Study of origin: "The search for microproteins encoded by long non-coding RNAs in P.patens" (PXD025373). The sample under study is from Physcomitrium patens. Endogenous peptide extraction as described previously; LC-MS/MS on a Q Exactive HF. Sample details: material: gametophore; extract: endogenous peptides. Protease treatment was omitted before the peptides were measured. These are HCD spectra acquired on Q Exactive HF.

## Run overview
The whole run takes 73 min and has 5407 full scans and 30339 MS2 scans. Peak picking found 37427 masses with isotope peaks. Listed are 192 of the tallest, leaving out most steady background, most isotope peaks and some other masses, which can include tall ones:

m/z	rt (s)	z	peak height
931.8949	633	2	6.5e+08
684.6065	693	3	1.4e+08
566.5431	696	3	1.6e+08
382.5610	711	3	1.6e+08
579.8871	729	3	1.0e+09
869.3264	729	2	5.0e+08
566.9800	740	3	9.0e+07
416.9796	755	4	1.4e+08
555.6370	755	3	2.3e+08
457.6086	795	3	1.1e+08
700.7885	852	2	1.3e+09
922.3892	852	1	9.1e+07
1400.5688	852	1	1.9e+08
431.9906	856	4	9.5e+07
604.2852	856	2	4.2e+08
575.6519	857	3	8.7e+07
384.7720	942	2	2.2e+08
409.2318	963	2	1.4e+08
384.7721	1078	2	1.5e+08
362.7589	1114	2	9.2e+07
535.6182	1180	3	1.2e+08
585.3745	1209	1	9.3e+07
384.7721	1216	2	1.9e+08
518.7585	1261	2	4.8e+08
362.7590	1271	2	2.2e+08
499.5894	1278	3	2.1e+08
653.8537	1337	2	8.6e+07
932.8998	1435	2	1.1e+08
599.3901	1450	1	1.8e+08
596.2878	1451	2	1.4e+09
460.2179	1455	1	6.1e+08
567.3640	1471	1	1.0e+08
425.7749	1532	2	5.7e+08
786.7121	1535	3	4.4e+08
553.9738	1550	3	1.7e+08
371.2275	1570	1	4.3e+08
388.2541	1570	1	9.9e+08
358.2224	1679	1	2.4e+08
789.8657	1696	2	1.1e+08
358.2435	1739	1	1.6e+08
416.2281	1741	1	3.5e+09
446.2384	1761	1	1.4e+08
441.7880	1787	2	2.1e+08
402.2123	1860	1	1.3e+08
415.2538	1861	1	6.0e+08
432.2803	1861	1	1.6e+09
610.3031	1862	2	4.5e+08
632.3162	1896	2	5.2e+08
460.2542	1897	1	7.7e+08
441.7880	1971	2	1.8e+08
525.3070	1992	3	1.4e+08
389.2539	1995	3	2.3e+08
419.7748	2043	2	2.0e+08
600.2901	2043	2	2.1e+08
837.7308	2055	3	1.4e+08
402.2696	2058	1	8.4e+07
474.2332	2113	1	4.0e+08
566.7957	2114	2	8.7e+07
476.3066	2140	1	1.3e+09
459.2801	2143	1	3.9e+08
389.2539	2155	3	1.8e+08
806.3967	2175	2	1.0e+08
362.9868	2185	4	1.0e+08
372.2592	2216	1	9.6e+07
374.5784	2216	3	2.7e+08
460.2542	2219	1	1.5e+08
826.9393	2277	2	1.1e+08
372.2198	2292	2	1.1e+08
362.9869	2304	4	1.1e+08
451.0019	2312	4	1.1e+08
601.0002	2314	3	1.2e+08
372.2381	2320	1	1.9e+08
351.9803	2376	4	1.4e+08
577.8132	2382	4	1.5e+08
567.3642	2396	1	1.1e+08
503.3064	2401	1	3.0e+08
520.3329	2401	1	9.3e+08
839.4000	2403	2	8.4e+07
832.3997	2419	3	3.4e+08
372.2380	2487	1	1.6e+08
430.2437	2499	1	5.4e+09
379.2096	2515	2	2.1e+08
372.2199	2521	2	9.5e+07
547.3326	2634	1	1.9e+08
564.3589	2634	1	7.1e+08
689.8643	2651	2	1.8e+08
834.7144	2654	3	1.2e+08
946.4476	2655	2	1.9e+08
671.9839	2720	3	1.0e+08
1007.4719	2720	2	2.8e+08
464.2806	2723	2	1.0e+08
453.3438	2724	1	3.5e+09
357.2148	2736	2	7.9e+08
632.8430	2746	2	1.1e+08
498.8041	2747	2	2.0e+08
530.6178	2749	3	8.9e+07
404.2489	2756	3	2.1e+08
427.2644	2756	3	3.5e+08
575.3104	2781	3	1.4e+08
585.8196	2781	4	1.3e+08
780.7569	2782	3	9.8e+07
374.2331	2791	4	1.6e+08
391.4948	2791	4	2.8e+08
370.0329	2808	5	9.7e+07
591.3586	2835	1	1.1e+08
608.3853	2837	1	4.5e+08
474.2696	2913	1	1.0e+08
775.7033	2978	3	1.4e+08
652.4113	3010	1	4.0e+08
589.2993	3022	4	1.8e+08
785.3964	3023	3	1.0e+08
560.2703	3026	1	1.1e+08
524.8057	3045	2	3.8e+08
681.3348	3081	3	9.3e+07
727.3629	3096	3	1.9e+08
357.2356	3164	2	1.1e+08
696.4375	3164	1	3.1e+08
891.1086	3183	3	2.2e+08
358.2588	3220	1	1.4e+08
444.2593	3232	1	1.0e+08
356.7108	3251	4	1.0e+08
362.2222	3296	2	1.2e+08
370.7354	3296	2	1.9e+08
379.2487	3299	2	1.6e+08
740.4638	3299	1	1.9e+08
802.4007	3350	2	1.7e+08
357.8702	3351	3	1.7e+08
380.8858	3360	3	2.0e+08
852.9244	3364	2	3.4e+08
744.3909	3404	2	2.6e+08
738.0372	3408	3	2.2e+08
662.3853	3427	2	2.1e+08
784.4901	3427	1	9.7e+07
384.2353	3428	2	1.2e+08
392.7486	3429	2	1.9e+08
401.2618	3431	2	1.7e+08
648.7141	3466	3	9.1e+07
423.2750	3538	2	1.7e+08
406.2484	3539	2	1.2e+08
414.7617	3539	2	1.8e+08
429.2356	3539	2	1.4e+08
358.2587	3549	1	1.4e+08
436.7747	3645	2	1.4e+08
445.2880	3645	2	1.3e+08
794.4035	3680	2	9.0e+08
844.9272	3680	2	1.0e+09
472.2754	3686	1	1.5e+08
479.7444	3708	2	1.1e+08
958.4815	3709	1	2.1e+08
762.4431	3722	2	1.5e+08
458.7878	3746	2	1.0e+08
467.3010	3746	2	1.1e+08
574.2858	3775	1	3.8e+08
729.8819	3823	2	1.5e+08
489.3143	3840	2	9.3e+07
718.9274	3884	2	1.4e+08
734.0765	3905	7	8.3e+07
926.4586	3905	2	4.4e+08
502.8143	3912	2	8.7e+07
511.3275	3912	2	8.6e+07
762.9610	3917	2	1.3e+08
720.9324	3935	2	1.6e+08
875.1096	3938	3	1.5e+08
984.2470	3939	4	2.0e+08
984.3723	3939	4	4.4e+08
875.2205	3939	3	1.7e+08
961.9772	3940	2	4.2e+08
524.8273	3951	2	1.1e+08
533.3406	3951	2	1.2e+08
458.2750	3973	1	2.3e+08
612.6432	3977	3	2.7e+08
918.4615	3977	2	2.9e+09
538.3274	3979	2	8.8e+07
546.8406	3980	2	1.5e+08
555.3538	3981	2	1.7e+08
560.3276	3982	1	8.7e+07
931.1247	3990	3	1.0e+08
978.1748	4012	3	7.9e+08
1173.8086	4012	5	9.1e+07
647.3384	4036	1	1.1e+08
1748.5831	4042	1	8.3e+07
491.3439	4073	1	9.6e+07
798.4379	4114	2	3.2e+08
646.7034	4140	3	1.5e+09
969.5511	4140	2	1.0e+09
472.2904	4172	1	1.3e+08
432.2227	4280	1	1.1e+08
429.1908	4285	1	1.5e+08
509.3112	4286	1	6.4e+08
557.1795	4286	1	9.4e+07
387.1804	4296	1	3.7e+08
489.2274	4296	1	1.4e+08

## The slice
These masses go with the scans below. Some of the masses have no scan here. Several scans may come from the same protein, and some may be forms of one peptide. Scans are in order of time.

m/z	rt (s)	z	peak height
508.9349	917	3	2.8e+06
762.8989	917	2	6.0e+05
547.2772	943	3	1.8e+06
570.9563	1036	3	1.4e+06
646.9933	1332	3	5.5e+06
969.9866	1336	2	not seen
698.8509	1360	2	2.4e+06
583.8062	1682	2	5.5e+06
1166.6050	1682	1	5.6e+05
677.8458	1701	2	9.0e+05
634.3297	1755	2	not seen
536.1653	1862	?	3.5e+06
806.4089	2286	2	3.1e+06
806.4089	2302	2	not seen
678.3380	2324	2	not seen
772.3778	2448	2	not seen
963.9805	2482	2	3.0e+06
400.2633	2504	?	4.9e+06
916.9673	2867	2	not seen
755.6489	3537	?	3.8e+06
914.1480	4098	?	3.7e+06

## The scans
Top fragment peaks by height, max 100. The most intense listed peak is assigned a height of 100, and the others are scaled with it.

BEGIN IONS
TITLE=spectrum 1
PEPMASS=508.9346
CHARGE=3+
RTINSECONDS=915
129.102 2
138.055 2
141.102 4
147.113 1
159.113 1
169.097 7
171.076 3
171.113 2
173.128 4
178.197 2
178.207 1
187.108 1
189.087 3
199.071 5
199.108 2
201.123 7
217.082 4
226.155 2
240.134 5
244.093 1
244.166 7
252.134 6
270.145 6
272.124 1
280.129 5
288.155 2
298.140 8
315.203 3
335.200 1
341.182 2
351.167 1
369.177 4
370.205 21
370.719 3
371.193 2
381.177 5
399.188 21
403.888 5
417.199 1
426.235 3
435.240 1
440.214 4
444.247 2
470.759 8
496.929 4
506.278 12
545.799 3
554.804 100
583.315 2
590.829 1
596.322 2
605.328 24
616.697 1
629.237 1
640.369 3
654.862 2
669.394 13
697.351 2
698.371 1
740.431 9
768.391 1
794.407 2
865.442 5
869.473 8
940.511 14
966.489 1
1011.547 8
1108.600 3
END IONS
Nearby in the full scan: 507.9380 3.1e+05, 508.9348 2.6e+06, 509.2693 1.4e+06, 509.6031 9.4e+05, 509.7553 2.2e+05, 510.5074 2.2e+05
Rank 1: ESVTPAAEAPKEAPK (prob. 99%)
Protein: Uncharacterized protein (LOC112275815, A9SVQ5)
Matched peaks: 147.113 (y1) | 244.166 (y2) | 315.203 (y3) | 444.247 (y4) | 669.394 (y6) | 335.200 (y6^2+) | 740.431 (y7) | 370.719 (y7^2+) | 869.473 (y8) | 435.240 (y8^2+) | 940.511 (y9) | 470.759 (y9^2+) | 1011.547 (y10) | 506.278 (y10^2+) | 1108.600 (y11) | 554.804 (y11^2+) | 605.328 (y12^2+) | 403.888 (y12^3+) | 654.862 (y13^2+) | 217.082 (b2) | 417.199 (b4) | 129.102 (y1-H2O) | 226.155 (y2-H2O) | 426.235 (y4-H2O) | 545.799 (y11-H2O^2+) | 596.322 (y12-H2O^2+) | 199.071 (b2-H2O) | 298.140 (b3-H2O) | 399.188 (b4-H2O) | 189.087 (a2) | 288.155 (a3) | 141.102 (int. PA-CO) | 159.113 (int. SV-CO) | 169.097 (int. PA) | 171.113 (int. TP-CO) | 173.128 (int. VT-CO) | 187.108 (int. SV) | 199.108 (int. TP) | 201.123 (int. VT) | 240.134 (int. PAA) | 252.134 (int. TPA-H2O) | 270.145 (int. TPA) | 272.124 (int. AAE) | 341.182 (int. TPAA) | 369.177 (int. PAAE) | 440.214 (int. PAAEA)

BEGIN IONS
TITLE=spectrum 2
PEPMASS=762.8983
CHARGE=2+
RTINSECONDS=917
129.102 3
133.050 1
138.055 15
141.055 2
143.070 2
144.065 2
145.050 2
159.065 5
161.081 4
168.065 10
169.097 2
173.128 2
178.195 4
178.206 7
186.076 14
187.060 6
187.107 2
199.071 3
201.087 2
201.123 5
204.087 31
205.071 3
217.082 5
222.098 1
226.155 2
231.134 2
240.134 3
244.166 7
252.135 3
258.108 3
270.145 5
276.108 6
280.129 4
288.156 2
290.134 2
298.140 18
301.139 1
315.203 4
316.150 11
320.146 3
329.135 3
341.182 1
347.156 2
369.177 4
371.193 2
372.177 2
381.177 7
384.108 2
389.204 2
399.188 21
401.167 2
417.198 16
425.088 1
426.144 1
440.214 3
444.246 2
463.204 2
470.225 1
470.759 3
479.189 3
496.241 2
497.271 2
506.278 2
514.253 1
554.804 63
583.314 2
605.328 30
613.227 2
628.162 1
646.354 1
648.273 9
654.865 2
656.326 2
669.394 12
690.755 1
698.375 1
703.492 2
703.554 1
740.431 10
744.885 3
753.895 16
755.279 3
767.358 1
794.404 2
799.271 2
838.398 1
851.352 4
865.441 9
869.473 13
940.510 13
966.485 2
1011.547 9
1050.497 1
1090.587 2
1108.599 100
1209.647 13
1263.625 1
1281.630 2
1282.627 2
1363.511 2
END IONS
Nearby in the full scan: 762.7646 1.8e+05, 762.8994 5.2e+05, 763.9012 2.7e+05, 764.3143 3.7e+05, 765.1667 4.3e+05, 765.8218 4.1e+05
Same neutral mass as scan 1, at another charge and at about the same time. The peaks in common include that scan's y9, y9^2+, y10, y10^2+, y11, y11^2+, y12^2+ and y13^2+.
Rank 1: ESVTPAAEAPKEAPK (prob. 99%)
Protein: Uncharacterized protein (LOC112275815, A9SVQ5)
Matched peaks: 244.166 (y2) | 315.203 (y3) | 444.246 (y4) | 669.394 (y6) | 740.431 (y7) | 869.473 (y8) | 940.510 (y9) | 470.759 (y9^2+) | 1011.547 (y10) | 506.278 (y10^2+) | 1108.599 (y11) | 554.804 (y11^2+) | 1209.647 (y12) | 605.328 (y12^2+) | 654.865 (y13^2+) | 698.375 (y14^2+) | 217.082 (b2) | 316.150 (b3) | 417.198 (b4) | 514.253 (b5) | 656.326 (b7) | 1281.630 (b13) | 129.102 (y1-H2O) | 226.155 (y2-H2O) | 497.271 (y10-H2O^2+) | 1090.587 (y11-H2O) | 646.354 (y13-NH3^2+) | 199.071 (b2-H2O) | 298.140 (b3-H2O) | 399.188 (b4-H2O) | 496.241 (b5-H2O) | 767.358 (b8-H2O) | 838.398 (b9-H2O) | 1263.625 (b13-H2O) | 288.156 (a3) | 389.204 (a4) | 753.895 (precursor-H2O^2+) | 169.097 (int. PA) | 173.128 (int. VT-CO) | 187.107 (int. SV) | 201.087 (int. AE) | 201.123 (int. VT) | 240.134 (int. PAA) | 252.135 (int. TPA-H2O) | 270.145 (int. TPA) | 341.182 (int. TPAA) | 369.177 (int. PAAE) | 440.214 (int. PAAEA) | 1282.627 (b13 isotope)

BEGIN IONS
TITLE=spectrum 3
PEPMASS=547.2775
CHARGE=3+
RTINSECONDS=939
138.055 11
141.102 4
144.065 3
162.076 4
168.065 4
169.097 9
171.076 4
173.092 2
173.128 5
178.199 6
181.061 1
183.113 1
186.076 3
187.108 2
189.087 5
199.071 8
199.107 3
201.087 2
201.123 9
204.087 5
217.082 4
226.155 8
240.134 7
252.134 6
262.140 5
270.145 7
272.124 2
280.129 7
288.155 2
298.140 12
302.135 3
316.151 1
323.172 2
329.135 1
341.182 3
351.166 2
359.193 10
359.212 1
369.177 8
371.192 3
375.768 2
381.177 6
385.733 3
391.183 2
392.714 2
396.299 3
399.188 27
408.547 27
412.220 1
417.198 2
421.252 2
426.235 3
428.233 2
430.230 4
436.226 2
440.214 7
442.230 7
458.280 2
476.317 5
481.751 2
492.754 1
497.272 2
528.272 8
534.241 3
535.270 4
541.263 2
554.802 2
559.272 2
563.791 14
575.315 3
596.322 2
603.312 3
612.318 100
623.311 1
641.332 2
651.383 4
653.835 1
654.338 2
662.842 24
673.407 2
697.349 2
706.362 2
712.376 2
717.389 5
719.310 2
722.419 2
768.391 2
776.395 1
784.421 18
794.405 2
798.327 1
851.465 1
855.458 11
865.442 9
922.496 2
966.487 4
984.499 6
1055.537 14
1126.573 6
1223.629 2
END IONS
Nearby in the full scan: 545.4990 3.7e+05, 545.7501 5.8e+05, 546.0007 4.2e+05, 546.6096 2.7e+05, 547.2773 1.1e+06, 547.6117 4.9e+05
Relative to scan 2, this peptide measures about 115.03 Da heavier. The peaks in common include that scan's b2, b3 and b4. Moved by the same mass: that scan's y2 to 359.193 (y3 here), y3 to 430.230 (y4 here), y4 to 559.272 (y5 here), y6 to 784.421 (y7 here), y7 to 855.458 (y8 here).
Rank 1: ESVTPAAEAPKEAPKD (prob. 99%)
Protein: Uncharacterized protein (LOC112275815, A9SVQ5)
Matched peaks: 262.140 (y2) | 359.193 (y3) | 430.230 (y4) | 559.272 (y5) | 784.421 (y7) | 392.714 (y7^2+) | 855.458 (y8) | 428.233 (y8^2+) | 984.499 (y9) | 492.754 (y9^2+) | 1055.537 (y10) | 528.272 (y10^2+) | 1126.573 (y11) | 563.791 (y11^2+) | 1223.629 (y12) | 612.318 (y12^2+) | 662.842 (y13^2+) | 442.230 (y13^3+) | 712.376 (y14^2+) | 217.082 (b2) | 316.151 (b3) | 417.198 (b4) | 341.182 (y3-H2O) | 412.220 (y4-H2O) | 541.263 (y5-H2O) | 966.487 (y9-H2O) | 603.312 (y12-H2O^2+) | 653.835 (y13-H2O^2+) | 199.071 (b2-H2O) | 298.140 (b3-H2O) | 399.188 (b4-H2O) | 189.087 (a2) | 288.155 (a3) | 141.102 (int. PA-CO) | 169.097 (int. PA) | 173.092 (int. AE-CO) | 173.128 (int. VT-CO) | 183.113 (int. VT-H2O) | 187.108 (int. SV) | 199.107 (int. TP) | 201.087 (int. AE) | 201.123 (int. VT) | 226.155 (int. PK) | 240.134 (int. PAA) | 252.134 (int. TPA-H2O) | 270.145 (int. TPA) | 272.124 (int. AAE) | 369.177 (int. PAAE) | 426.235 (int. EAPK) | 440.214 (int. PAAEA) | 651.383 (int. PKEAPK) | 654.338 (y13-H2O^2+ isotope)

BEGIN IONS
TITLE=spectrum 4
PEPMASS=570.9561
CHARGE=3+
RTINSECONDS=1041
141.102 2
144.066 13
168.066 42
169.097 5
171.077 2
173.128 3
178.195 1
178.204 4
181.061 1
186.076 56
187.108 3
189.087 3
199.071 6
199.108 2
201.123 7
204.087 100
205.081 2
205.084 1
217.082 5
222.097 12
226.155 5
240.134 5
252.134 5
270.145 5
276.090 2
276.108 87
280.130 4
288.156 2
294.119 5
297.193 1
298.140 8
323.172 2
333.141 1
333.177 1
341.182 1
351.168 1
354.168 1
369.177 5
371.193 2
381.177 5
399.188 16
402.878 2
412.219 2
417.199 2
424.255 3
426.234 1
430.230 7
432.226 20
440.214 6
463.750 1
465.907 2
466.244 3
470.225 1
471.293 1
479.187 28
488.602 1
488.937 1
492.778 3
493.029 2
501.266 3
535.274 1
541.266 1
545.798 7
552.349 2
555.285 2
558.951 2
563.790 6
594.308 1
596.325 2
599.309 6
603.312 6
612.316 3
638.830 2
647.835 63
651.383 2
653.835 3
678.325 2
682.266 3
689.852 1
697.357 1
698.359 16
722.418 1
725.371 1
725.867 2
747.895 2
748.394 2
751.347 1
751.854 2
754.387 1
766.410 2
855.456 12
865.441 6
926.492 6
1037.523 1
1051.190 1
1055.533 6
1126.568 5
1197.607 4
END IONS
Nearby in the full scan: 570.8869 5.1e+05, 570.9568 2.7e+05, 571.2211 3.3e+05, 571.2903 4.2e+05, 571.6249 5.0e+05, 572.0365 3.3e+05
Compared with scan 3, the neutral mass is about 71.04 Da heavier. The peaks in common include that scan's b2 and b4. Moved by the same mass: that scan's y2 to 333.177 (y3 here), y3 to 430.230 (y4 here), y4 to 501.266 (y5 here), y7 to 855.456 (y8 here), y8 to 926.492 (y9 here).
Rank 1: ESVTPAAEAPKEAPKDA (prob. 99%)
Protein: Uncharacterized protein (LOC112275815, A9SVQ5)
Matched peaks: 205.081 (y2) | 333.177 (y3) | 430.230 (y4) | 501.266 (y5) | 855.456 (y8) | 926.492 (y9) | 463.750 (y9^2+) | 1055.533 (y10) | 1126.568 (y11) | 563.790 (y11^2+) | 1197.607 (y12) | 599.309 (y12^2+) | 647.835 (y13^2+) | 698.359 (y14^2+) | 465.907 (y14^3+) | 747.895 (y15^2+) | 217.082 (b2) | 417.199 (b4) | 689.852 (b14^2+) | 412.219 (y4-H2O) | 371.193 (y7-NH3^2+) | 1037.523 (y10-H2O) | 638.830 (y13-H2O^2+) | 199.071 (b2-H2O) | 298.140 (b3-H2O) | 399.188 (b4-H2O) | 189.087 (a2) | 288.156 (a3) | 240.134 (int. PAA) | 252.134 (int. TPA-H2O) | 270.145 (int. TPA) | 297.193 (int. APK) | 341.182 (int. PKD) | 369.177 (int. PAAE) | 426.234 (int. EAPK) | 440.214 (int. PAAEA) | 651.383 (int. PKEAPK) | 466.244 (y14^3+ isotope) | 748.394 (y15^2+ isotope)

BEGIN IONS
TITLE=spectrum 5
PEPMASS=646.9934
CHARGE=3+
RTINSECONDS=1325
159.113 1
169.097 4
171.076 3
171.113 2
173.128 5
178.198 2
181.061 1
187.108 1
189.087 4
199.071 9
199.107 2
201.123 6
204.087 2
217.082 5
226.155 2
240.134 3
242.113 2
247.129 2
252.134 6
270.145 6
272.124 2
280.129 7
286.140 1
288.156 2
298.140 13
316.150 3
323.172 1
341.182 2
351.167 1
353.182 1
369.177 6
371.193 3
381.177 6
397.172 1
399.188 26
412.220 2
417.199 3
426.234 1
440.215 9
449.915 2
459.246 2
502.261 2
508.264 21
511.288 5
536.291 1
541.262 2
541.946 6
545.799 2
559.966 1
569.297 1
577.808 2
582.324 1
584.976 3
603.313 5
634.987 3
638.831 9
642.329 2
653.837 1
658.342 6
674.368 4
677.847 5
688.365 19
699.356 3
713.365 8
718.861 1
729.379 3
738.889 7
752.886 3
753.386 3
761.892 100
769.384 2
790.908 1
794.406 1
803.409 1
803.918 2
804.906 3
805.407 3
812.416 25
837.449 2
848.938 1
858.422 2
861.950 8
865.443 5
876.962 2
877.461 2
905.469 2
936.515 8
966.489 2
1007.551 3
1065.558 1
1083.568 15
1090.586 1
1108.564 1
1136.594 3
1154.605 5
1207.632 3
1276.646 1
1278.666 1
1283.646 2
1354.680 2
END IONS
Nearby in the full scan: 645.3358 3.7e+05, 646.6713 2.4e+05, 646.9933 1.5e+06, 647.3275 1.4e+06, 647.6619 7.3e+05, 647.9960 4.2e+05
Relative to scan 4, the neutral mass is about 228.11 Da heavier. Recurring here: scan 4's b2 and b4. Moved by the same mass, divided by the ion's charge: that scan's y4 to 658.342 (y6 here), y5 to 729.379 (y7 here), y8 to 1083.568 (y10 here), y9 to 1154.605 (y11 here), y9^2+ to 577.808 (y11^2+ here).
Rank 1: ESVTPAAEAPKEAPKDAVE (prob. 99%)
Protein: Uncharacterized protein (LOC112275815, A9SVQ5)
Matched peaks: 247.129 (y2) | 658.342 (y6) | 729.379 (y7) | 858.422 (y8) | 1083.568 (y10) | 1154.605 (y11) | 577.808 (y11^2+) | 1283.646 (y12) | 642.329 (y12^2+) | 1354.680 (y13) | 677.847 (y13^2+) | 713.365 (y14^2+) | 761.892 (y15^2+) | 812.416 (y16^2+) | 541.946 (y16^3+) | 861.950 (y17^2+) | 905.469 (y18^2+) | 217.082 (b2) | 316.150 (b3) | 417.199 (b4) | 1065.558 (y10-H2O) | 1136.594 (y11-H2O) | 569.297 (y11-NH3^2+) | 752.886 (y15-H2O^2+) | 803.409 (y16-H2O^2+) | 199.071 (b2-H2O) | 298.140 (b3-H2O) | 399.188 (b4-H2O) | 189.087 (a2) | 288.156 (a3) | 159.113 (int. SV-CO) | 169.097 (int. PA) | 171.113 (int. AV) | 173.128 (int. VT-CO) | 187.108 (int. SV) | 199.107 (int. TP) | 201.123 (int. VT) | 226.155 (int. PK) | 240.134 (int. PAA) | 252.134 (int. TPA-H2O) | 270.145 (int. TPA) | 272.124 (int. AAE) | 286.140 (int. DAV) | 341.182 (int. PKD) | 369.177 (int. PAAE) | 412.220 (int. APKD) | 426.234 (int. EAPK) | 440.215 (int. PAAEA) | 511.288 (int. PKDAV) | 753.386 (y15-H2O^2+ isotope) | 803.918 (y16-H2O^2+ isotope)

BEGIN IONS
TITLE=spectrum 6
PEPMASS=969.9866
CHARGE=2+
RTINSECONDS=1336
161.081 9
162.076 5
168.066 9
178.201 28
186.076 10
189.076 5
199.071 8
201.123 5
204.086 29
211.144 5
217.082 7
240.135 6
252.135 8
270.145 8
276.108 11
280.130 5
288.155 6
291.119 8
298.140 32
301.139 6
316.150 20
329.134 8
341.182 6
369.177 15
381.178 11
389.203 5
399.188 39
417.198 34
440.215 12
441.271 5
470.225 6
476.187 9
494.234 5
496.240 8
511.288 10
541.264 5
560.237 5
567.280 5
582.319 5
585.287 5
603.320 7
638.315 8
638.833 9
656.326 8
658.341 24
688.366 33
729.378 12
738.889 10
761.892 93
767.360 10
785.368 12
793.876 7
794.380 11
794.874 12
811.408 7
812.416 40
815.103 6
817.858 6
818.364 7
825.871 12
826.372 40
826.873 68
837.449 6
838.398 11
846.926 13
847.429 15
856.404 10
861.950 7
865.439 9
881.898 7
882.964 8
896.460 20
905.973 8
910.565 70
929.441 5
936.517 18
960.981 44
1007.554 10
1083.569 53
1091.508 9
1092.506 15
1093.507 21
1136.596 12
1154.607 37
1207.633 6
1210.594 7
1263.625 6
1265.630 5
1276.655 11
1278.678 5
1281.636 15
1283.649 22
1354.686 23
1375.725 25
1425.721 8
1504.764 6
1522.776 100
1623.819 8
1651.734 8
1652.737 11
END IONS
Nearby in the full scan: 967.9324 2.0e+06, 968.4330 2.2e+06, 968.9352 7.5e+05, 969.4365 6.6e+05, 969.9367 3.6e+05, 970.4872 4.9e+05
The same neutral mass as scan 5, at another charge and at about the same time. Recurring here: scan 5's y7, y10, y11, y12, y13, y15^2+, y16^2+ and y17^2+.
Rank 1: ESVTPAAEAPKEAPKDAVE (prob. 99%)
Protein: Uncharacterized protein (LOC112275815, A9SVQ5)
Matched peaks: 658.341 (y6) | 729.378 (y7) | 1083.569 (y10) | 1154.607 (y11) | 1283.649 (y12) | 1354.686 (y13) | 1425.721 (y14) | 1522.776 (y15) | 761.892 (y15^2+) | 1623.819 (y16) | 812.416 (y16^2+) | 861.950 (y17^2+) | 217.082 (b2) | 316.150 (b3) | 417.198 (b4) | 585.287 (b6) | 656.326 (b7) | 785.368 (b8) | 856.404 (b9) | 1210.594 (b12) | 1281.636 (b13) | 811.408 (b16^2+) | 846.926 (b17^2+) | 896.460 (b18^2+) | 1136.596 (y11-H2O) | 1265.630 (y12-H2O) | 1504.764 (y15-H2O) | 199.071 (b2-H2O) | 298.140 (b3-H2O) | 399.188 (b4-H2O) | 496.240 (b5-H2O) | 567.280 (b6-H2O) | 638.315 (b7-H2O) | 767.360 (b8-H2O) | 838.398 (b9-H2O) | 1263.625 (b13-H2O) | 288.155 (a3) | 389.203 (a4) | 960.981 (precursor-H2O^2+) | 201.123 (int. VT) | 240.135 (int. PAA) | 252.135 (int. TPA-H2O) | 270.145 (int. TPA) | 341.182 (int. PKD) | 369.177 (int. PAAE) | 440.215 (int. PAAEA) | 511.288 (int. PKDAV) | 847.429 (b17^2+ isotope)

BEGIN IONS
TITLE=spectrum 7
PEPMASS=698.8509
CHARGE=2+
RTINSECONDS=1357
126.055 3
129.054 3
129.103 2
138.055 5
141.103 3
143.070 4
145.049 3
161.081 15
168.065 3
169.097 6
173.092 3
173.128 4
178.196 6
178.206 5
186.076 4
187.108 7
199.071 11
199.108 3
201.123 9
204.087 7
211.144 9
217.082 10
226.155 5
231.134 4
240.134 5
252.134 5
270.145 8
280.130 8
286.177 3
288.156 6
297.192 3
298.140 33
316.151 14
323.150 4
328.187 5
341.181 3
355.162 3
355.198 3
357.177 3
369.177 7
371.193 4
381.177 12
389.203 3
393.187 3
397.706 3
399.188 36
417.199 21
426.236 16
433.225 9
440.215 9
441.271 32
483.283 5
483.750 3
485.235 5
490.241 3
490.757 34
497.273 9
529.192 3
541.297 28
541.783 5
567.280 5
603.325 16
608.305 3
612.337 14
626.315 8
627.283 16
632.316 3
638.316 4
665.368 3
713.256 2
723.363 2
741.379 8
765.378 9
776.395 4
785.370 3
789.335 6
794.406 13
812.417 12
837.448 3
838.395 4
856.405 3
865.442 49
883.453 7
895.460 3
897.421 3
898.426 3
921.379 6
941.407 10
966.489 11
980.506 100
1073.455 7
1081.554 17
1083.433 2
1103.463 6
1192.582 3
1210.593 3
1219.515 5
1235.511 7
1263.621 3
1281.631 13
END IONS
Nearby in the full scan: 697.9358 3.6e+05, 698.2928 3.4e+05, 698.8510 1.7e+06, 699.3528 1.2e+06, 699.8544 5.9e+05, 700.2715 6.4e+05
Against scan 1, this peptide measures about 128.09 Da lighter. The peaks in common include scan 1's b2 and b4. Moved by the same mass, divided by the ion's charge: scan 1's y3 to 187.108 (y2 here), y6 to 541.297 (y5 here), y7 to 612.337 (y6 here), y8 to 741.379 (y7 here), y8^2+ to 371.193 (y7^2+ here).
Rank 1: ESVTPAAEAPKEAP (prob. 99%)
Protein: Uncharacterized protein (LOC112275815, A9SVQ5)
Matched peaks: 187.108 (y2) | 541.297 (y5) | 612.337 (y6) | 741.379 (y7) | 371.193 (y7^2+) | 812.417 (y8) | 883.453 (y9) | 980.506 (y10) | 490.757 (y10^2+) | 217.082 (b2) | 316.151 (b3) | 417.199 (b4) | 785.370 (b8) | 856.405 (b9) | 1081.554 (b11) | 1210.593 (b12) | 1281.631 (b13) | 169.097 (y2-H2O) | 426.236 (y4-H2O) | 723.363 (y7-H2O) | 794.406 (y8-H2O) | 397.706 (y8-H2O^2+) | 865.442 (y9-H2O) | 433.225 (y9-H2O^2+) | 199.071 (b2-H2O) | 298.140 (b3-H2O) | 399.188 (b4-H2O) | 567.280 (b6-H2O) | 638.316 (b7-H2O) | 838.395 (b9-H2O) | 1192.582 (b12-H2O) | 1263.621 (b13-H2O) | 632.316 (b13-H2O^2+) | 288.156 (a3) | 389.203 (a4) | 173.128 (int. VT-CO) | 199.108 (int. TP) | 201.123 (int. VT) | 226.155 (int. PK) | 240.134 (int. PAA) | 252.134 (int. TPA-H2O) | 270.145 (int. TPA) | 297.192 (int. APK) | 341.181 (int. TPAA) | 355.198 (int. PKE) | 369.177 (int. PAAE) | 440.215 (int. PAAEA)

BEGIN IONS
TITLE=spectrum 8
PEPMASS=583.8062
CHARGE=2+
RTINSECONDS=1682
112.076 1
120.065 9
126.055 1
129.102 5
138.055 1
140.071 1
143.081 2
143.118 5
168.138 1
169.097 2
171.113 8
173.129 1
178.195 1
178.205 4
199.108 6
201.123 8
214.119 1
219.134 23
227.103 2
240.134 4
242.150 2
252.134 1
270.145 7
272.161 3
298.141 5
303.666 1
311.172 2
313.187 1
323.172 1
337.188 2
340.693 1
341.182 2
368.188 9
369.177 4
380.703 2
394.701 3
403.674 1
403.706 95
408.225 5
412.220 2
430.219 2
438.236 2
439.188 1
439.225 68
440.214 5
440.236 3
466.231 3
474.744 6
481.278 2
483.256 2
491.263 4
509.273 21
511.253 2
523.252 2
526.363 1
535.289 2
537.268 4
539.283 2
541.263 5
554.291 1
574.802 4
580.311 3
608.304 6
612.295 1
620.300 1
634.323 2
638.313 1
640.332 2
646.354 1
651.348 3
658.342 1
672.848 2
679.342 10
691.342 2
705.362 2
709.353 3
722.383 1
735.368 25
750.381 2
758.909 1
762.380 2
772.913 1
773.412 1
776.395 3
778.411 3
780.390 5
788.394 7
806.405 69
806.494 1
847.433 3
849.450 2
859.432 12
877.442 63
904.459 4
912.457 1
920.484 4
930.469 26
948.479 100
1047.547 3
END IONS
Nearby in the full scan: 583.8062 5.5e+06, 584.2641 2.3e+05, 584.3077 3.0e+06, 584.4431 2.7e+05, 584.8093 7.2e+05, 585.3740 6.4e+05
Rank 1: TPAPAAPEAAAVT (prob. 95%)
Protein: Uncharacterized protein (LOC112275815, A9SVQ5)
Matched peaks: 120.065 (y1) | 219.134 (y2) | 658.342 (y7) | 199.108 (b2) | 270.145 (b3) | 438.236 (b5) | 509.273 (b6) | 735.368 (b8) | 806.405 (b9) | 877.442 (b10) | 948.479 (b11) | 1047.547 (b12) | 201.123 (y2-H2O) | 272.161 (y3-H2O) | 640.332 (y7-H2O) | 252.134 (b3-H2O) | 491.263 (b6-H2O) | 788.394 (b9-H2O) | 859.432 (b10-H2O) | 930.469 (b11-H2O) | 171.113 (a2) | 242.150 (a3) | 481.278 (a6) | 778.411 (a9) | 849.450 (a10) | 920.484 (a11) | 574.802 (precursor-H2O^2+) | 143.081 (int. AA) | 169.097 (int. PA) | 214.119 (int. AAA) | 227.103 (int. PE) | 240.134 (int. APA) | 298.141 (int. APE) | 311.172 (int. APAA) | 313.187 (int. AAAV) | 337.188 (int. PAPA) | 369.177 (int. AAPE) | 408.225 (int. PAPAA) | 440.214 (int. PEAAA) | 466.231 (int. PAAPE) | 537.268 (int. PAAPEA) | 539.283 (int. PEAAAV)

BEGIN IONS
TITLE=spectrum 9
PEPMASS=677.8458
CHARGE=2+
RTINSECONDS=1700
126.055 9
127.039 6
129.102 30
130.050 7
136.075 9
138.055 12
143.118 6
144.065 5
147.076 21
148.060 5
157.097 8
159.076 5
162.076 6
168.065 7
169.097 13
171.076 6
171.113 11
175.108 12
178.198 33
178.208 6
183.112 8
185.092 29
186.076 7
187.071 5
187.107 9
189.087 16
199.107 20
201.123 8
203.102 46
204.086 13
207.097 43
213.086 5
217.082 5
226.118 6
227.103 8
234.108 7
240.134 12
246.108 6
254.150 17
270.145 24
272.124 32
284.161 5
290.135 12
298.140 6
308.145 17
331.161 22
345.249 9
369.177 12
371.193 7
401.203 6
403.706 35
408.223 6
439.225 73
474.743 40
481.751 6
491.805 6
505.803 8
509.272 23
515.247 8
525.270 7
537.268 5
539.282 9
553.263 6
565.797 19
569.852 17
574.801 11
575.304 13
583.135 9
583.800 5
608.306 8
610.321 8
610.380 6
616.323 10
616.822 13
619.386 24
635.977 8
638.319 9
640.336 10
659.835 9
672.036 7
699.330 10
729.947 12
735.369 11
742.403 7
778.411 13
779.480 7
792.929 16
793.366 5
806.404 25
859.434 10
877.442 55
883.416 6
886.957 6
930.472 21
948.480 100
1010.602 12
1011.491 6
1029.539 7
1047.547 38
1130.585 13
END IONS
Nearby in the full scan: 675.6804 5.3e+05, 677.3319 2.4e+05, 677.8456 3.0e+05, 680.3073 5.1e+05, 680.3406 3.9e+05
Relative to scan 8, the neutral mass is about 188.08 Da heavier. Shared peaks include scan 8's b2, b3, b6, b8, b9, b10, b11 and b12. Moved by the same mass: that scan's y1 to 308.145 (y3 here).
Rank 1: TPAPAAPEAAAVTTS (prob. 99%)
Protein: Uncharacterized protein (LOC112275815, A9SVQ5)
Matched peaks: 207.097 (y2) | 308.145 (y3) | 199.107 (b2) | 270.145 (b3) | 509.272 (b6) | 735.369 (b8) | 806.404 (b9) | 877.442 (b10) | 948.480 (b11) | 1047.547 (b12) | 189.087 (y2-H2O) | 290.135 (y3-H2O) | 859.434 (b10-H2O) | 930.472 (b11-H2O) | 1029.539 (b12-H2O) | 1130.585 (b13-H2O) | 171.113 (a2) | 778.411 (a9) | 240.134 (int. APA) | 272.124 (int. EAA) | 298.140 (int. APE) | 369.177 (int. AAPE) | 408.223 (int. PAPAA) | 537.268 (int. PAAPEA) | 539.282 (int. PEAAAV)

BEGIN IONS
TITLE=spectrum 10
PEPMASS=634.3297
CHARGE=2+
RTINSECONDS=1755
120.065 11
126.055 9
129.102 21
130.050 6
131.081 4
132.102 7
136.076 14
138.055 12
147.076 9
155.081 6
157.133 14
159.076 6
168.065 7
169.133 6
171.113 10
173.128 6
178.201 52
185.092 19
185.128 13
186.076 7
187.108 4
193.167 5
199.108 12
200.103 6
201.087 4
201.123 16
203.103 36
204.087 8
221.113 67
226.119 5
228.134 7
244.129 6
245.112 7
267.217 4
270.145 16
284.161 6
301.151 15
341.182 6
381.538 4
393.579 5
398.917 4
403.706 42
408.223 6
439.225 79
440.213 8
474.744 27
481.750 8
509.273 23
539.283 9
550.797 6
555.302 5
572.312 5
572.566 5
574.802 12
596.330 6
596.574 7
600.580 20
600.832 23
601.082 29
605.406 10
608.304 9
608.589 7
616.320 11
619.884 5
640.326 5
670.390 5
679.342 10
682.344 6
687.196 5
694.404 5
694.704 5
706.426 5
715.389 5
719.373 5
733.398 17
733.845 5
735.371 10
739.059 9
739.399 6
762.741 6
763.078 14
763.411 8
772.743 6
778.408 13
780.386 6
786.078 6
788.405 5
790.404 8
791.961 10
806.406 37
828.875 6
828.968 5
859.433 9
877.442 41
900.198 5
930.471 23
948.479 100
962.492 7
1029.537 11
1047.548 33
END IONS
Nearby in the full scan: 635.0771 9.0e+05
Against scan 9, this peptide measures about 87.03 Da lighter. Recurring here: that scan's b2, b3, b6, b8, b9, b10, b11 and b12. Moved by the same mass: that scan's y2 to 120.065 (y1 here), y3 to 221.113 (y2 here).
Rank 1: TPAPAAPEAAAVTT (prob. 98%)
Protein: Uncharacterized protein (LOC112275815, A9SVQ5)
Matched peaks: 120.065 (y1) | 221.113 (y2) | 199.108 (b2) | 270.145 (b3) | 509.273 (b6) | 735.371 (b8) | 806.406 (b9) | 877.442 (b10) | 948.479 (b11) | 1047.548 (b12) | 203.103 (y2-H2O) | 859.433 (b10-H2O) | 930.471 (b11-H2O) | 1029.537 (b12-H2O) | 171.113 (a2) | 778.408 (a9) | 408.223 (int. PAPAA) | 440.213 (int. PEAAA) | 539.283 (int. PEAAAV)

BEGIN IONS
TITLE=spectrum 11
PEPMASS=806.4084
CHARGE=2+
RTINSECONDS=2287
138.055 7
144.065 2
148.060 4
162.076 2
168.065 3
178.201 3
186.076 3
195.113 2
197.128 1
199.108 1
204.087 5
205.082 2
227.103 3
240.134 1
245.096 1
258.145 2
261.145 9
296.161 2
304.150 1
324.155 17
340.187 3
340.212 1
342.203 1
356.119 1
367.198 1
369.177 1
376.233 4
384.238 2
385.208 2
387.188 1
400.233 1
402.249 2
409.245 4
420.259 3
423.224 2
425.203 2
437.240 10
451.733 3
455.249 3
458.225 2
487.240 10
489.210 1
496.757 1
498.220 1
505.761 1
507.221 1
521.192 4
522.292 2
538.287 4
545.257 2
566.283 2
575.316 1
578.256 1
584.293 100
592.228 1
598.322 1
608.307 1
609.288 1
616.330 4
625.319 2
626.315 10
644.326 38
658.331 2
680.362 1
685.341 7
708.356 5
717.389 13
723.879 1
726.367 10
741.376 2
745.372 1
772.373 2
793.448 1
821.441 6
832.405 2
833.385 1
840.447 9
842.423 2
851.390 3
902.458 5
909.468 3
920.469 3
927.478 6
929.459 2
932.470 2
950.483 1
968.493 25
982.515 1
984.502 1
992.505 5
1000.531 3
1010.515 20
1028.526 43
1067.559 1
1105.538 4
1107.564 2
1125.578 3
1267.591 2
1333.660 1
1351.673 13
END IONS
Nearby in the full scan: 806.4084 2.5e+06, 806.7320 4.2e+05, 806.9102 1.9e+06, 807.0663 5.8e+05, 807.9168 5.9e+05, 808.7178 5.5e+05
Rank 1: KEAESVPVSTPPEIE (prob. 98%)
Protein: Uncharacterized protein (LOC112275815, A9SVQ5)
Matched peaks: 148.060 (y1) | 261.145 (y2) | 487.240 (y4) | 584.293 (y5) | 685.341 (y6) | 772.373 (y7) | 968.493 (y9) | 1067.559 (y10) | 258.145 (b2) | 458.225 (b4) | 545.257 (b5) | 644.326 (b6) | 741.376 (b7) | 840.447 (b8) | 927.478 (b9) | 1028.526 (b10) | 1125.578 (b11) | 1351.673 (b13) | 566.283 (y5-H2O) | 950.483 (y9-H2O) | 240.134 (b2-H2O) | 626.315 (b6-H2O) | 909.468 (b9-H2O) | 1010.515 (b10-H2O) | 505.761 (b10-H2O^2+) | 1107.564 (b11-H2O) | 1333.660 (b13-H2O) | 723.879 (b14-H2O^2+) | 616.330 (a6) | 1000.531 (a10) | 195.113 (int. PP) | 197.128 (int. VP) | 199.108 (int. TP) | 227.103 (int. PE) | 296.161 (int. TPP) | 324.155 (int. PPE) | 340.187 (int. PEI) | 385.208 (int. PVST) | 387.188 (int. AESV) | 425.203 (int. TPPE) | 437.240 (int. PPEI)

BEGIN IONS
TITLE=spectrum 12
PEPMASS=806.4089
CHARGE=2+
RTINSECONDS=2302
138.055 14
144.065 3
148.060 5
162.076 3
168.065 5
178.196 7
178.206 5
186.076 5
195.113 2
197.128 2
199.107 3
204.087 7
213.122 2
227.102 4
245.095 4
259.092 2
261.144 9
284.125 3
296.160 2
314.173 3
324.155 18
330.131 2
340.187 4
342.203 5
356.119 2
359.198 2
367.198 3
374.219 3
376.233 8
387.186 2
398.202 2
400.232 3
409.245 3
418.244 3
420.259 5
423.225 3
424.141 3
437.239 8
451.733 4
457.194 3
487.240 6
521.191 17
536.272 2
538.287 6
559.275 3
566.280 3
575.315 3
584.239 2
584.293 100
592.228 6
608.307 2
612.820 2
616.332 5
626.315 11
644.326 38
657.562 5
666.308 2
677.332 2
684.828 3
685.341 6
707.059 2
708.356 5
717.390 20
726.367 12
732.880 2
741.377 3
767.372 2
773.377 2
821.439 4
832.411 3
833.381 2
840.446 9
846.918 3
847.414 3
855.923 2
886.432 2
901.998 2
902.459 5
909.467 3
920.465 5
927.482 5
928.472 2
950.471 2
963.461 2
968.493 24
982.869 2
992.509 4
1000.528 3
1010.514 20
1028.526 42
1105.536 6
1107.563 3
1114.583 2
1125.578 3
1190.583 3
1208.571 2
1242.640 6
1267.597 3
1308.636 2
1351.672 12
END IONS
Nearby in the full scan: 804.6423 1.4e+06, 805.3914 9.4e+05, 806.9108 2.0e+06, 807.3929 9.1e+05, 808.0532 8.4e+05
The same precursor as scan 11 and at about the same time. Recurring here: scan 11's b11, b13, y1, y2, y4, y5, y6 and y9.
Rank 1: KEAESVPVSTPPEIE (prob. 99%)
Protein: Uncharacterized protein (LOC112275815, A9SVQ5)
Matched peaks: 148.060 (y1) | 261.144 (y2) | 487.240 (y4) | 584.293 (y5) | 685.341 (y6) | 968.493 (y9) | 644.326 (b6) | 741.377 (b7) | 840.446 (b8) | 927.482 (b9) | 1028.526 (b10) | 1125.578 (b11) | 1351.672 (b13) | 732.880 (b14^2+) | 566.280 (y5-H2O) | 626.315 (b6-H2O) | 909.467 (b9-H2O) | 1010.514 (b10-H2O) | 1107.563 (b11-H2O) | 616.332 (a6) | 1000.528 (a10) | 195.113 (int. PP) | 197.128 (int. VP) | 199.107 (int. TP) | 227.102 (int. PE) | 296.160 (int. TPP) | 324.155 (int. PPE) | 330.131 (int. EAE) | 340.187 (int. PEI) | 387.186 (int. AESV) | 437.239 (int. PPEI)

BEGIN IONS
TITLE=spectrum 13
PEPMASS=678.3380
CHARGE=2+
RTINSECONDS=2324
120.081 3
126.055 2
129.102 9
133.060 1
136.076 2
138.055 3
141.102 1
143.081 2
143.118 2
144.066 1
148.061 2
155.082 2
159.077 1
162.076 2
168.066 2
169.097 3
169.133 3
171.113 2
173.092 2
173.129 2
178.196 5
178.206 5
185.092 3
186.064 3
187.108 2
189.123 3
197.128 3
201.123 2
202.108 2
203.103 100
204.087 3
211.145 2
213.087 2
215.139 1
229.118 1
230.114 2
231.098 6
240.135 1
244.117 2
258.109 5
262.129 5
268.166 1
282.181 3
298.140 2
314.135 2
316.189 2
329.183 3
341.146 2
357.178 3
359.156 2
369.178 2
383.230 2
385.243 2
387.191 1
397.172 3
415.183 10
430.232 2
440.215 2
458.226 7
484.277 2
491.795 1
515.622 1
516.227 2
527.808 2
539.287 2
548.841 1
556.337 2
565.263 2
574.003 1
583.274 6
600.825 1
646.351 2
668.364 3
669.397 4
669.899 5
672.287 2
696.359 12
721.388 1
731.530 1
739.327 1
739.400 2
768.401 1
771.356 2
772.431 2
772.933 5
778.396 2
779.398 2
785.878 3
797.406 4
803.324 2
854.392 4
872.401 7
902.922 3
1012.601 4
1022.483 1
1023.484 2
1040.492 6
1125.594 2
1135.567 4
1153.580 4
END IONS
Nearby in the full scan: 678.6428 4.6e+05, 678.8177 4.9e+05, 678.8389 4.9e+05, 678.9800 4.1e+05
Rank 1: AADVTPSETPAIPS (prob. 98%)
Protein: Uncharacterized protein (LOC112275815, A9SVQ5)
Matched peaks: 203.103 (y2) | 316.189 (y3) | 484.277 (y5) | 143.081 (b2) | 258.109 (b3) | 357.178 (b4) | 458.226 (b5) | 771.356 (b8) | 872.401 (b9) | 1040.492 (b11) | 1153.580 (b12) | 185.092 (y2-H2O) | 696.359 (y7-H2O) | 440.215 (b5-H2O) | 854.392 (b9-H2O) | 1022.483 (b11-H2O) | 1135.567 (b12-H2O) | 230.114 (a3) | 329.183 (a4) | 430.232 (a5) | 141.102 (int. PA-CO) | 169.097 (int. PA) | 173.129 (int. VT-CO) | 201.123 (int. VT) | 211.145 (int. IP) | 213.087 (int. ET-H2O) | 231.098 (int. ET) | 282.181 (int. PAI) | 314.135 (int. PSE) | 383.230 (int. TPAI) | 387.191 (int. ADVT) | 415.183 (int. TPSE) | 583.274 (int. PSETPA)

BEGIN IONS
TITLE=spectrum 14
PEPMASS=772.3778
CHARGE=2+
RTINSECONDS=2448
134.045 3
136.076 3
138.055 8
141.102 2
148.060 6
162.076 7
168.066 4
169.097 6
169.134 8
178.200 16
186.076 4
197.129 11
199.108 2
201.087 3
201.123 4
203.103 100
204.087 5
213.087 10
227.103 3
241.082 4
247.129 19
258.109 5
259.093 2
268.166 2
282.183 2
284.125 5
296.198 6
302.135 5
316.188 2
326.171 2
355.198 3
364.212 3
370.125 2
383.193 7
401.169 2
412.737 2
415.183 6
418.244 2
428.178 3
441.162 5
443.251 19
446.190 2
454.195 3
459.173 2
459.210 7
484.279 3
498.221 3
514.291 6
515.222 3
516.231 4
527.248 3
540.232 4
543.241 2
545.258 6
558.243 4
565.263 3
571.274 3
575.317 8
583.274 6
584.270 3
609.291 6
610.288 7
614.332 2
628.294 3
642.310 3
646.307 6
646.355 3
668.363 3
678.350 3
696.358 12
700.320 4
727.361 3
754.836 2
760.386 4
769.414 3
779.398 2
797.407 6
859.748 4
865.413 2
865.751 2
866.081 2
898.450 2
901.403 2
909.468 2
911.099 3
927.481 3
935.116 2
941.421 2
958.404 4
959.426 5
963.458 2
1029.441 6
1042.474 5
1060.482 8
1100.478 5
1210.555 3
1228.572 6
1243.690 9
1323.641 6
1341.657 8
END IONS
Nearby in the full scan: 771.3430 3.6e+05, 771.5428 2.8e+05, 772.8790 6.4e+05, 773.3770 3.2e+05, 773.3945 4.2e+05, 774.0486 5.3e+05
Compared with scan 13, the neutral mass is about 188.08 Da heavier. Shared peaks include that scan's y2, y3 and y5. Shifted by that mass: scan 13's b3 to 446.190 (b5 here), b4 to 545.258 (b6 here), b5 to 646.307 (b7 here), b8 to 959.426 (b10 here), b9 to 1060.482 (b11 here).
Rank 1: TSAADVTPSETPAIPS (prob. 90%)
Protein: Uncharacterized protein (LOC112275815, A9SVQ5)
Matched peaks: 203.103 (y2) | 316.188 (y3) | 484.279 (y5) | 898.450 (y9) | 446.190 (b5) | 545.258 (b6) | 646.307 (b7) | 959.426 (b10) | 1060.482 (b11) | 1228.572 (b13) | 1341.657 (b14) | 696.358 (y7-H2O) | 428.178 (b5-H2O) | 527.248 (b6-H2O) | 628.294 (b7-H2O) | 941.421 (b10-H2O) | 1042.474 (b11-H2O) | 1210.555 (b13-H2O) | 1323.641 (b14-H2O) | 258.109 (int. AAD) | 282.183 (int. PAI) | 415.183 (int. TPSE) | 583.274 (int. PSETPA)

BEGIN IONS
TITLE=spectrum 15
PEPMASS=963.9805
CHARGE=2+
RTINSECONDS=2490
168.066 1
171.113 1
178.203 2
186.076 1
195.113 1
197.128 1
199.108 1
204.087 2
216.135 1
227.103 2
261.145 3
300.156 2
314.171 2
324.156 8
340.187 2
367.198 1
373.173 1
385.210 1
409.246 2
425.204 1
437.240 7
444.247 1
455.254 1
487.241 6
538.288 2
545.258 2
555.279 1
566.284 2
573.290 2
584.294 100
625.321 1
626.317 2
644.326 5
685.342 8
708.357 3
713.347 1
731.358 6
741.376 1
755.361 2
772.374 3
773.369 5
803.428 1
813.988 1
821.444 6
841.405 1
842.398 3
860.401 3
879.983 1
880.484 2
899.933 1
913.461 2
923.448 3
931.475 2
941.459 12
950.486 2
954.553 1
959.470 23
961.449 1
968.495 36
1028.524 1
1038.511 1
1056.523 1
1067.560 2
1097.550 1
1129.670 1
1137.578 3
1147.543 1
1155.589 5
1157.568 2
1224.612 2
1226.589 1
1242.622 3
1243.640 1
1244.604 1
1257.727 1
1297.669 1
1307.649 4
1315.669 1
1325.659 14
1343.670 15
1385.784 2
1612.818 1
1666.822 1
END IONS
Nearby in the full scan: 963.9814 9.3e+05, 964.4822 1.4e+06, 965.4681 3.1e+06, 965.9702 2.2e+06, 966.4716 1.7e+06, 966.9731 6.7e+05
Compared with scan 12, the neutral mass is about 315.14 Da heavier. Shared peaks include scan 12's y2, y4, y5, y6 and y9. Moved by the same mass: that scan's b6 to 959.470 (b9 here), b7 to 1056.523 (b10 here), b8 to 1155.589 (b11 here), b9 to 1242.622 (b12 here), b10 to 1343.670 (b13 here).
Rank 1: EVSKEAESVPVSTPPEIE (prob. 99%)
Protein: Uncharacterized protein (LOC112275815, A9SVQ5)
Matched peaks: 261.145 (y2) | 487.241 (y4) | 584.294 (y5) | 685.342 (y6) | 772.374 (y7) | 968.495 (y9) | 1067.560 (y10) | 444.247 (b4) | 573.290 (b5) | 644.326 (b6) | 773.369 (b7) | 860.401 (b8) | 959.470 (b9) | 1056.523 (b10) | 1155.589 (b11) | 1242.622 (b12) | 1343.670 (b13) | 1666.822 (b16) | 566.284 (y5-H2O) | 950.486 (y9-H2O) | 555.279 (b5-H2O) | 626.317 (b6-H2O) | 755.361 (b7-H2O) | 842.398 (b8-H2O) | 941.459 (b9-H2O) | 1038.511 (b10-H2O) | 1137.578 (b11-H2O) | 1224.612 (b12-H2O) | 1325.659 (b13-H2O) | 931.475 (a9) | 1028.524 (a10) | 1315.669 (a13) | 171.113 (int. TP-CO) | 195.113 (int. PP) | 197.128 (int. VP) | 199.108 (int. TP) | 216.135 (int. SK) | 227.103 (int. PE) | 324.156 (int. PPE) | 340.187 (int. PEI) | 385.210 (int. PVST) | 425.204 (int. TPPE) | 437.240 (int. PPEI)

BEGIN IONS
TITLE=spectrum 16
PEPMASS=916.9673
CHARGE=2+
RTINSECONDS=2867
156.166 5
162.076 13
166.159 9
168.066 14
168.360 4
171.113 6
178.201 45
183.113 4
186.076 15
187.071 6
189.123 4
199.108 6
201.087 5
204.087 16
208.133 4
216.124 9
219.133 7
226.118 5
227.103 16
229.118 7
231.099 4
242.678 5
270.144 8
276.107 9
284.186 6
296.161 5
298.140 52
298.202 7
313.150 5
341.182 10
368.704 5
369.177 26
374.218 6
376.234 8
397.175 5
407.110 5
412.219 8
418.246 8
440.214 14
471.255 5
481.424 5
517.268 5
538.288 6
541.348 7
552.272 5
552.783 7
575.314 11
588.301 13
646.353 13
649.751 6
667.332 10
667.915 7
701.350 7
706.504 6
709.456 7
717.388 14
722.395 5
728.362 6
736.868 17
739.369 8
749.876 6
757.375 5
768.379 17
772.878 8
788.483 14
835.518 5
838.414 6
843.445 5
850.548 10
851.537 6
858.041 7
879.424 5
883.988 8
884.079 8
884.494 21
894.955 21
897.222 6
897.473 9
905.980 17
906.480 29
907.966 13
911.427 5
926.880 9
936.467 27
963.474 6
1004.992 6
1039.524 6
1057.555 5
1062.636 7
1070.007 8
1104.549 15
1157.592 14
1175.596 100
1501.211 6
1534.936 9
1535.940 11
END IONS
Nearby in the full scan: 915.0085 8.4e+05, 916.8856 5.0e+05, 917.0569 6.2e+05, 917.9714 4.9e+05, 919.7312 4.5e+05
Compared with scan 8, this peptide measures about 666.32 Da heavier. The peaks in common include that scan's b2 and y2. Moved by the same mass: scan 8's b3 to 936.467 (b9 here), b6 to 1175.596 (b12 here).
Rank 1: TPPEIETPAPAAPEAAAVT (prob. 99%)
Protein: Uncharacterized protein (LOC112275815, A9SVQ5)
Matched peaks: 219.133 (y2) | 897.473 (y10) | 199.108 (b2) | 296.161 (b3) | 538.288 (b5) | 667.332 (b6) | 768.379 (b7) | 936.467 (b9) | 1175.596 (b12) | 1157.592 (b12-H2O) | 171.113 (a2) | 907.966 (precursor-H2O^2+) | 270.144 (int. TPA) | 298.140 (int. APE) | 369.177 (int. AAPE) | 440.214 (int. PEAAA)

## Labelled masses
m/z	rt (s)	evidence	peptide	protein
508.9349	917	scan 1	ESVTPAAEAPKEAPK	Uncharacterized protein (A9SVQ5)
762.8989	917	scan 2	ESVTPAAEAPKEAPK	Uncharacterized protein (A9SVQ5)
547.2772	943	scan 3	ESVTPAAEAPKEAPKD	Uncharacterized protein (A9SVQ5)
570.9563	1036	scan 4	ESVTPAAEAPKEAPKDA	Uncharacterized protein (A9SVQ5)
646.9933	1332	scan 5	ESVTPAAEAPKEAPKDAVE	Uncharacterized protein (A9SVQ5)
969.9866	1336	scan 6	ESVTPAAEAPKEAPKDAVE	Uncharacterized protein (A9SVQ5)
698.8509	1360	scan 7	ESVTPAAEAPKEAP	Uncharacterized protein (A9SVQ5)
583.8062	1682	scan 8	TPAPAAPEAAAVT	Uncharacterized protein (A9SVQ5)
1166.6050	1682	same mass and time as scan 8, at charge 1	TPAPAAPEAAAVT	Uncharacterized protein (A9SVQ5)
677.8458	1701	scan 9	TPAPAAPEAAAVTTS	Uncharacterized protein (A9SVQ5)
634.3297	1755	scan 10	TPAPAAPEAAAVTT	Uncharacterized protein (A9SVQ5)
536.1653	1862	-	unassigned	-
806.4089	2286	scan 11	KEAESVPVSTPPEIE	Uncharacterized protein (A9SVQ5)
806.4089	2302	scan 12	KEAESVPVSTPPEIE	Uncharacterized protein (A9SVQ5)
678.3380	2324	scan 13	AADVTPSETPAIPS	Uncharacterized protein (A9SVQ5)
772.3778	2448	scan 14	TSAADVTPSETPAIPS	Uncharacterized protein (A9SVQ5)
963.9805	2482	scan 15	EVSKEAESVPVSTPPEIE	Uncharacterized protein (A9SVQ5)
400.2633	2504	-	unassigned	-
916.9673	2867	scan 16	TPPEIETPAPAAPEAAAVT	Uncharacterized protein (A9SVQ5)
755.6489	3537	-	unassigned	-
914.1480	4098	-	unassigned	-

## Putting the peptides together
- Scans 1, 2, 3, 4, 5, 6, 7, 8, 9, 10, 11, 12, 13, 14, 15 and 16: 13 peptides of Uncharacterized protein (LOC112275815, A9SVQ5). These scans cover residues 245-291 and 300-318 of its 365 residues.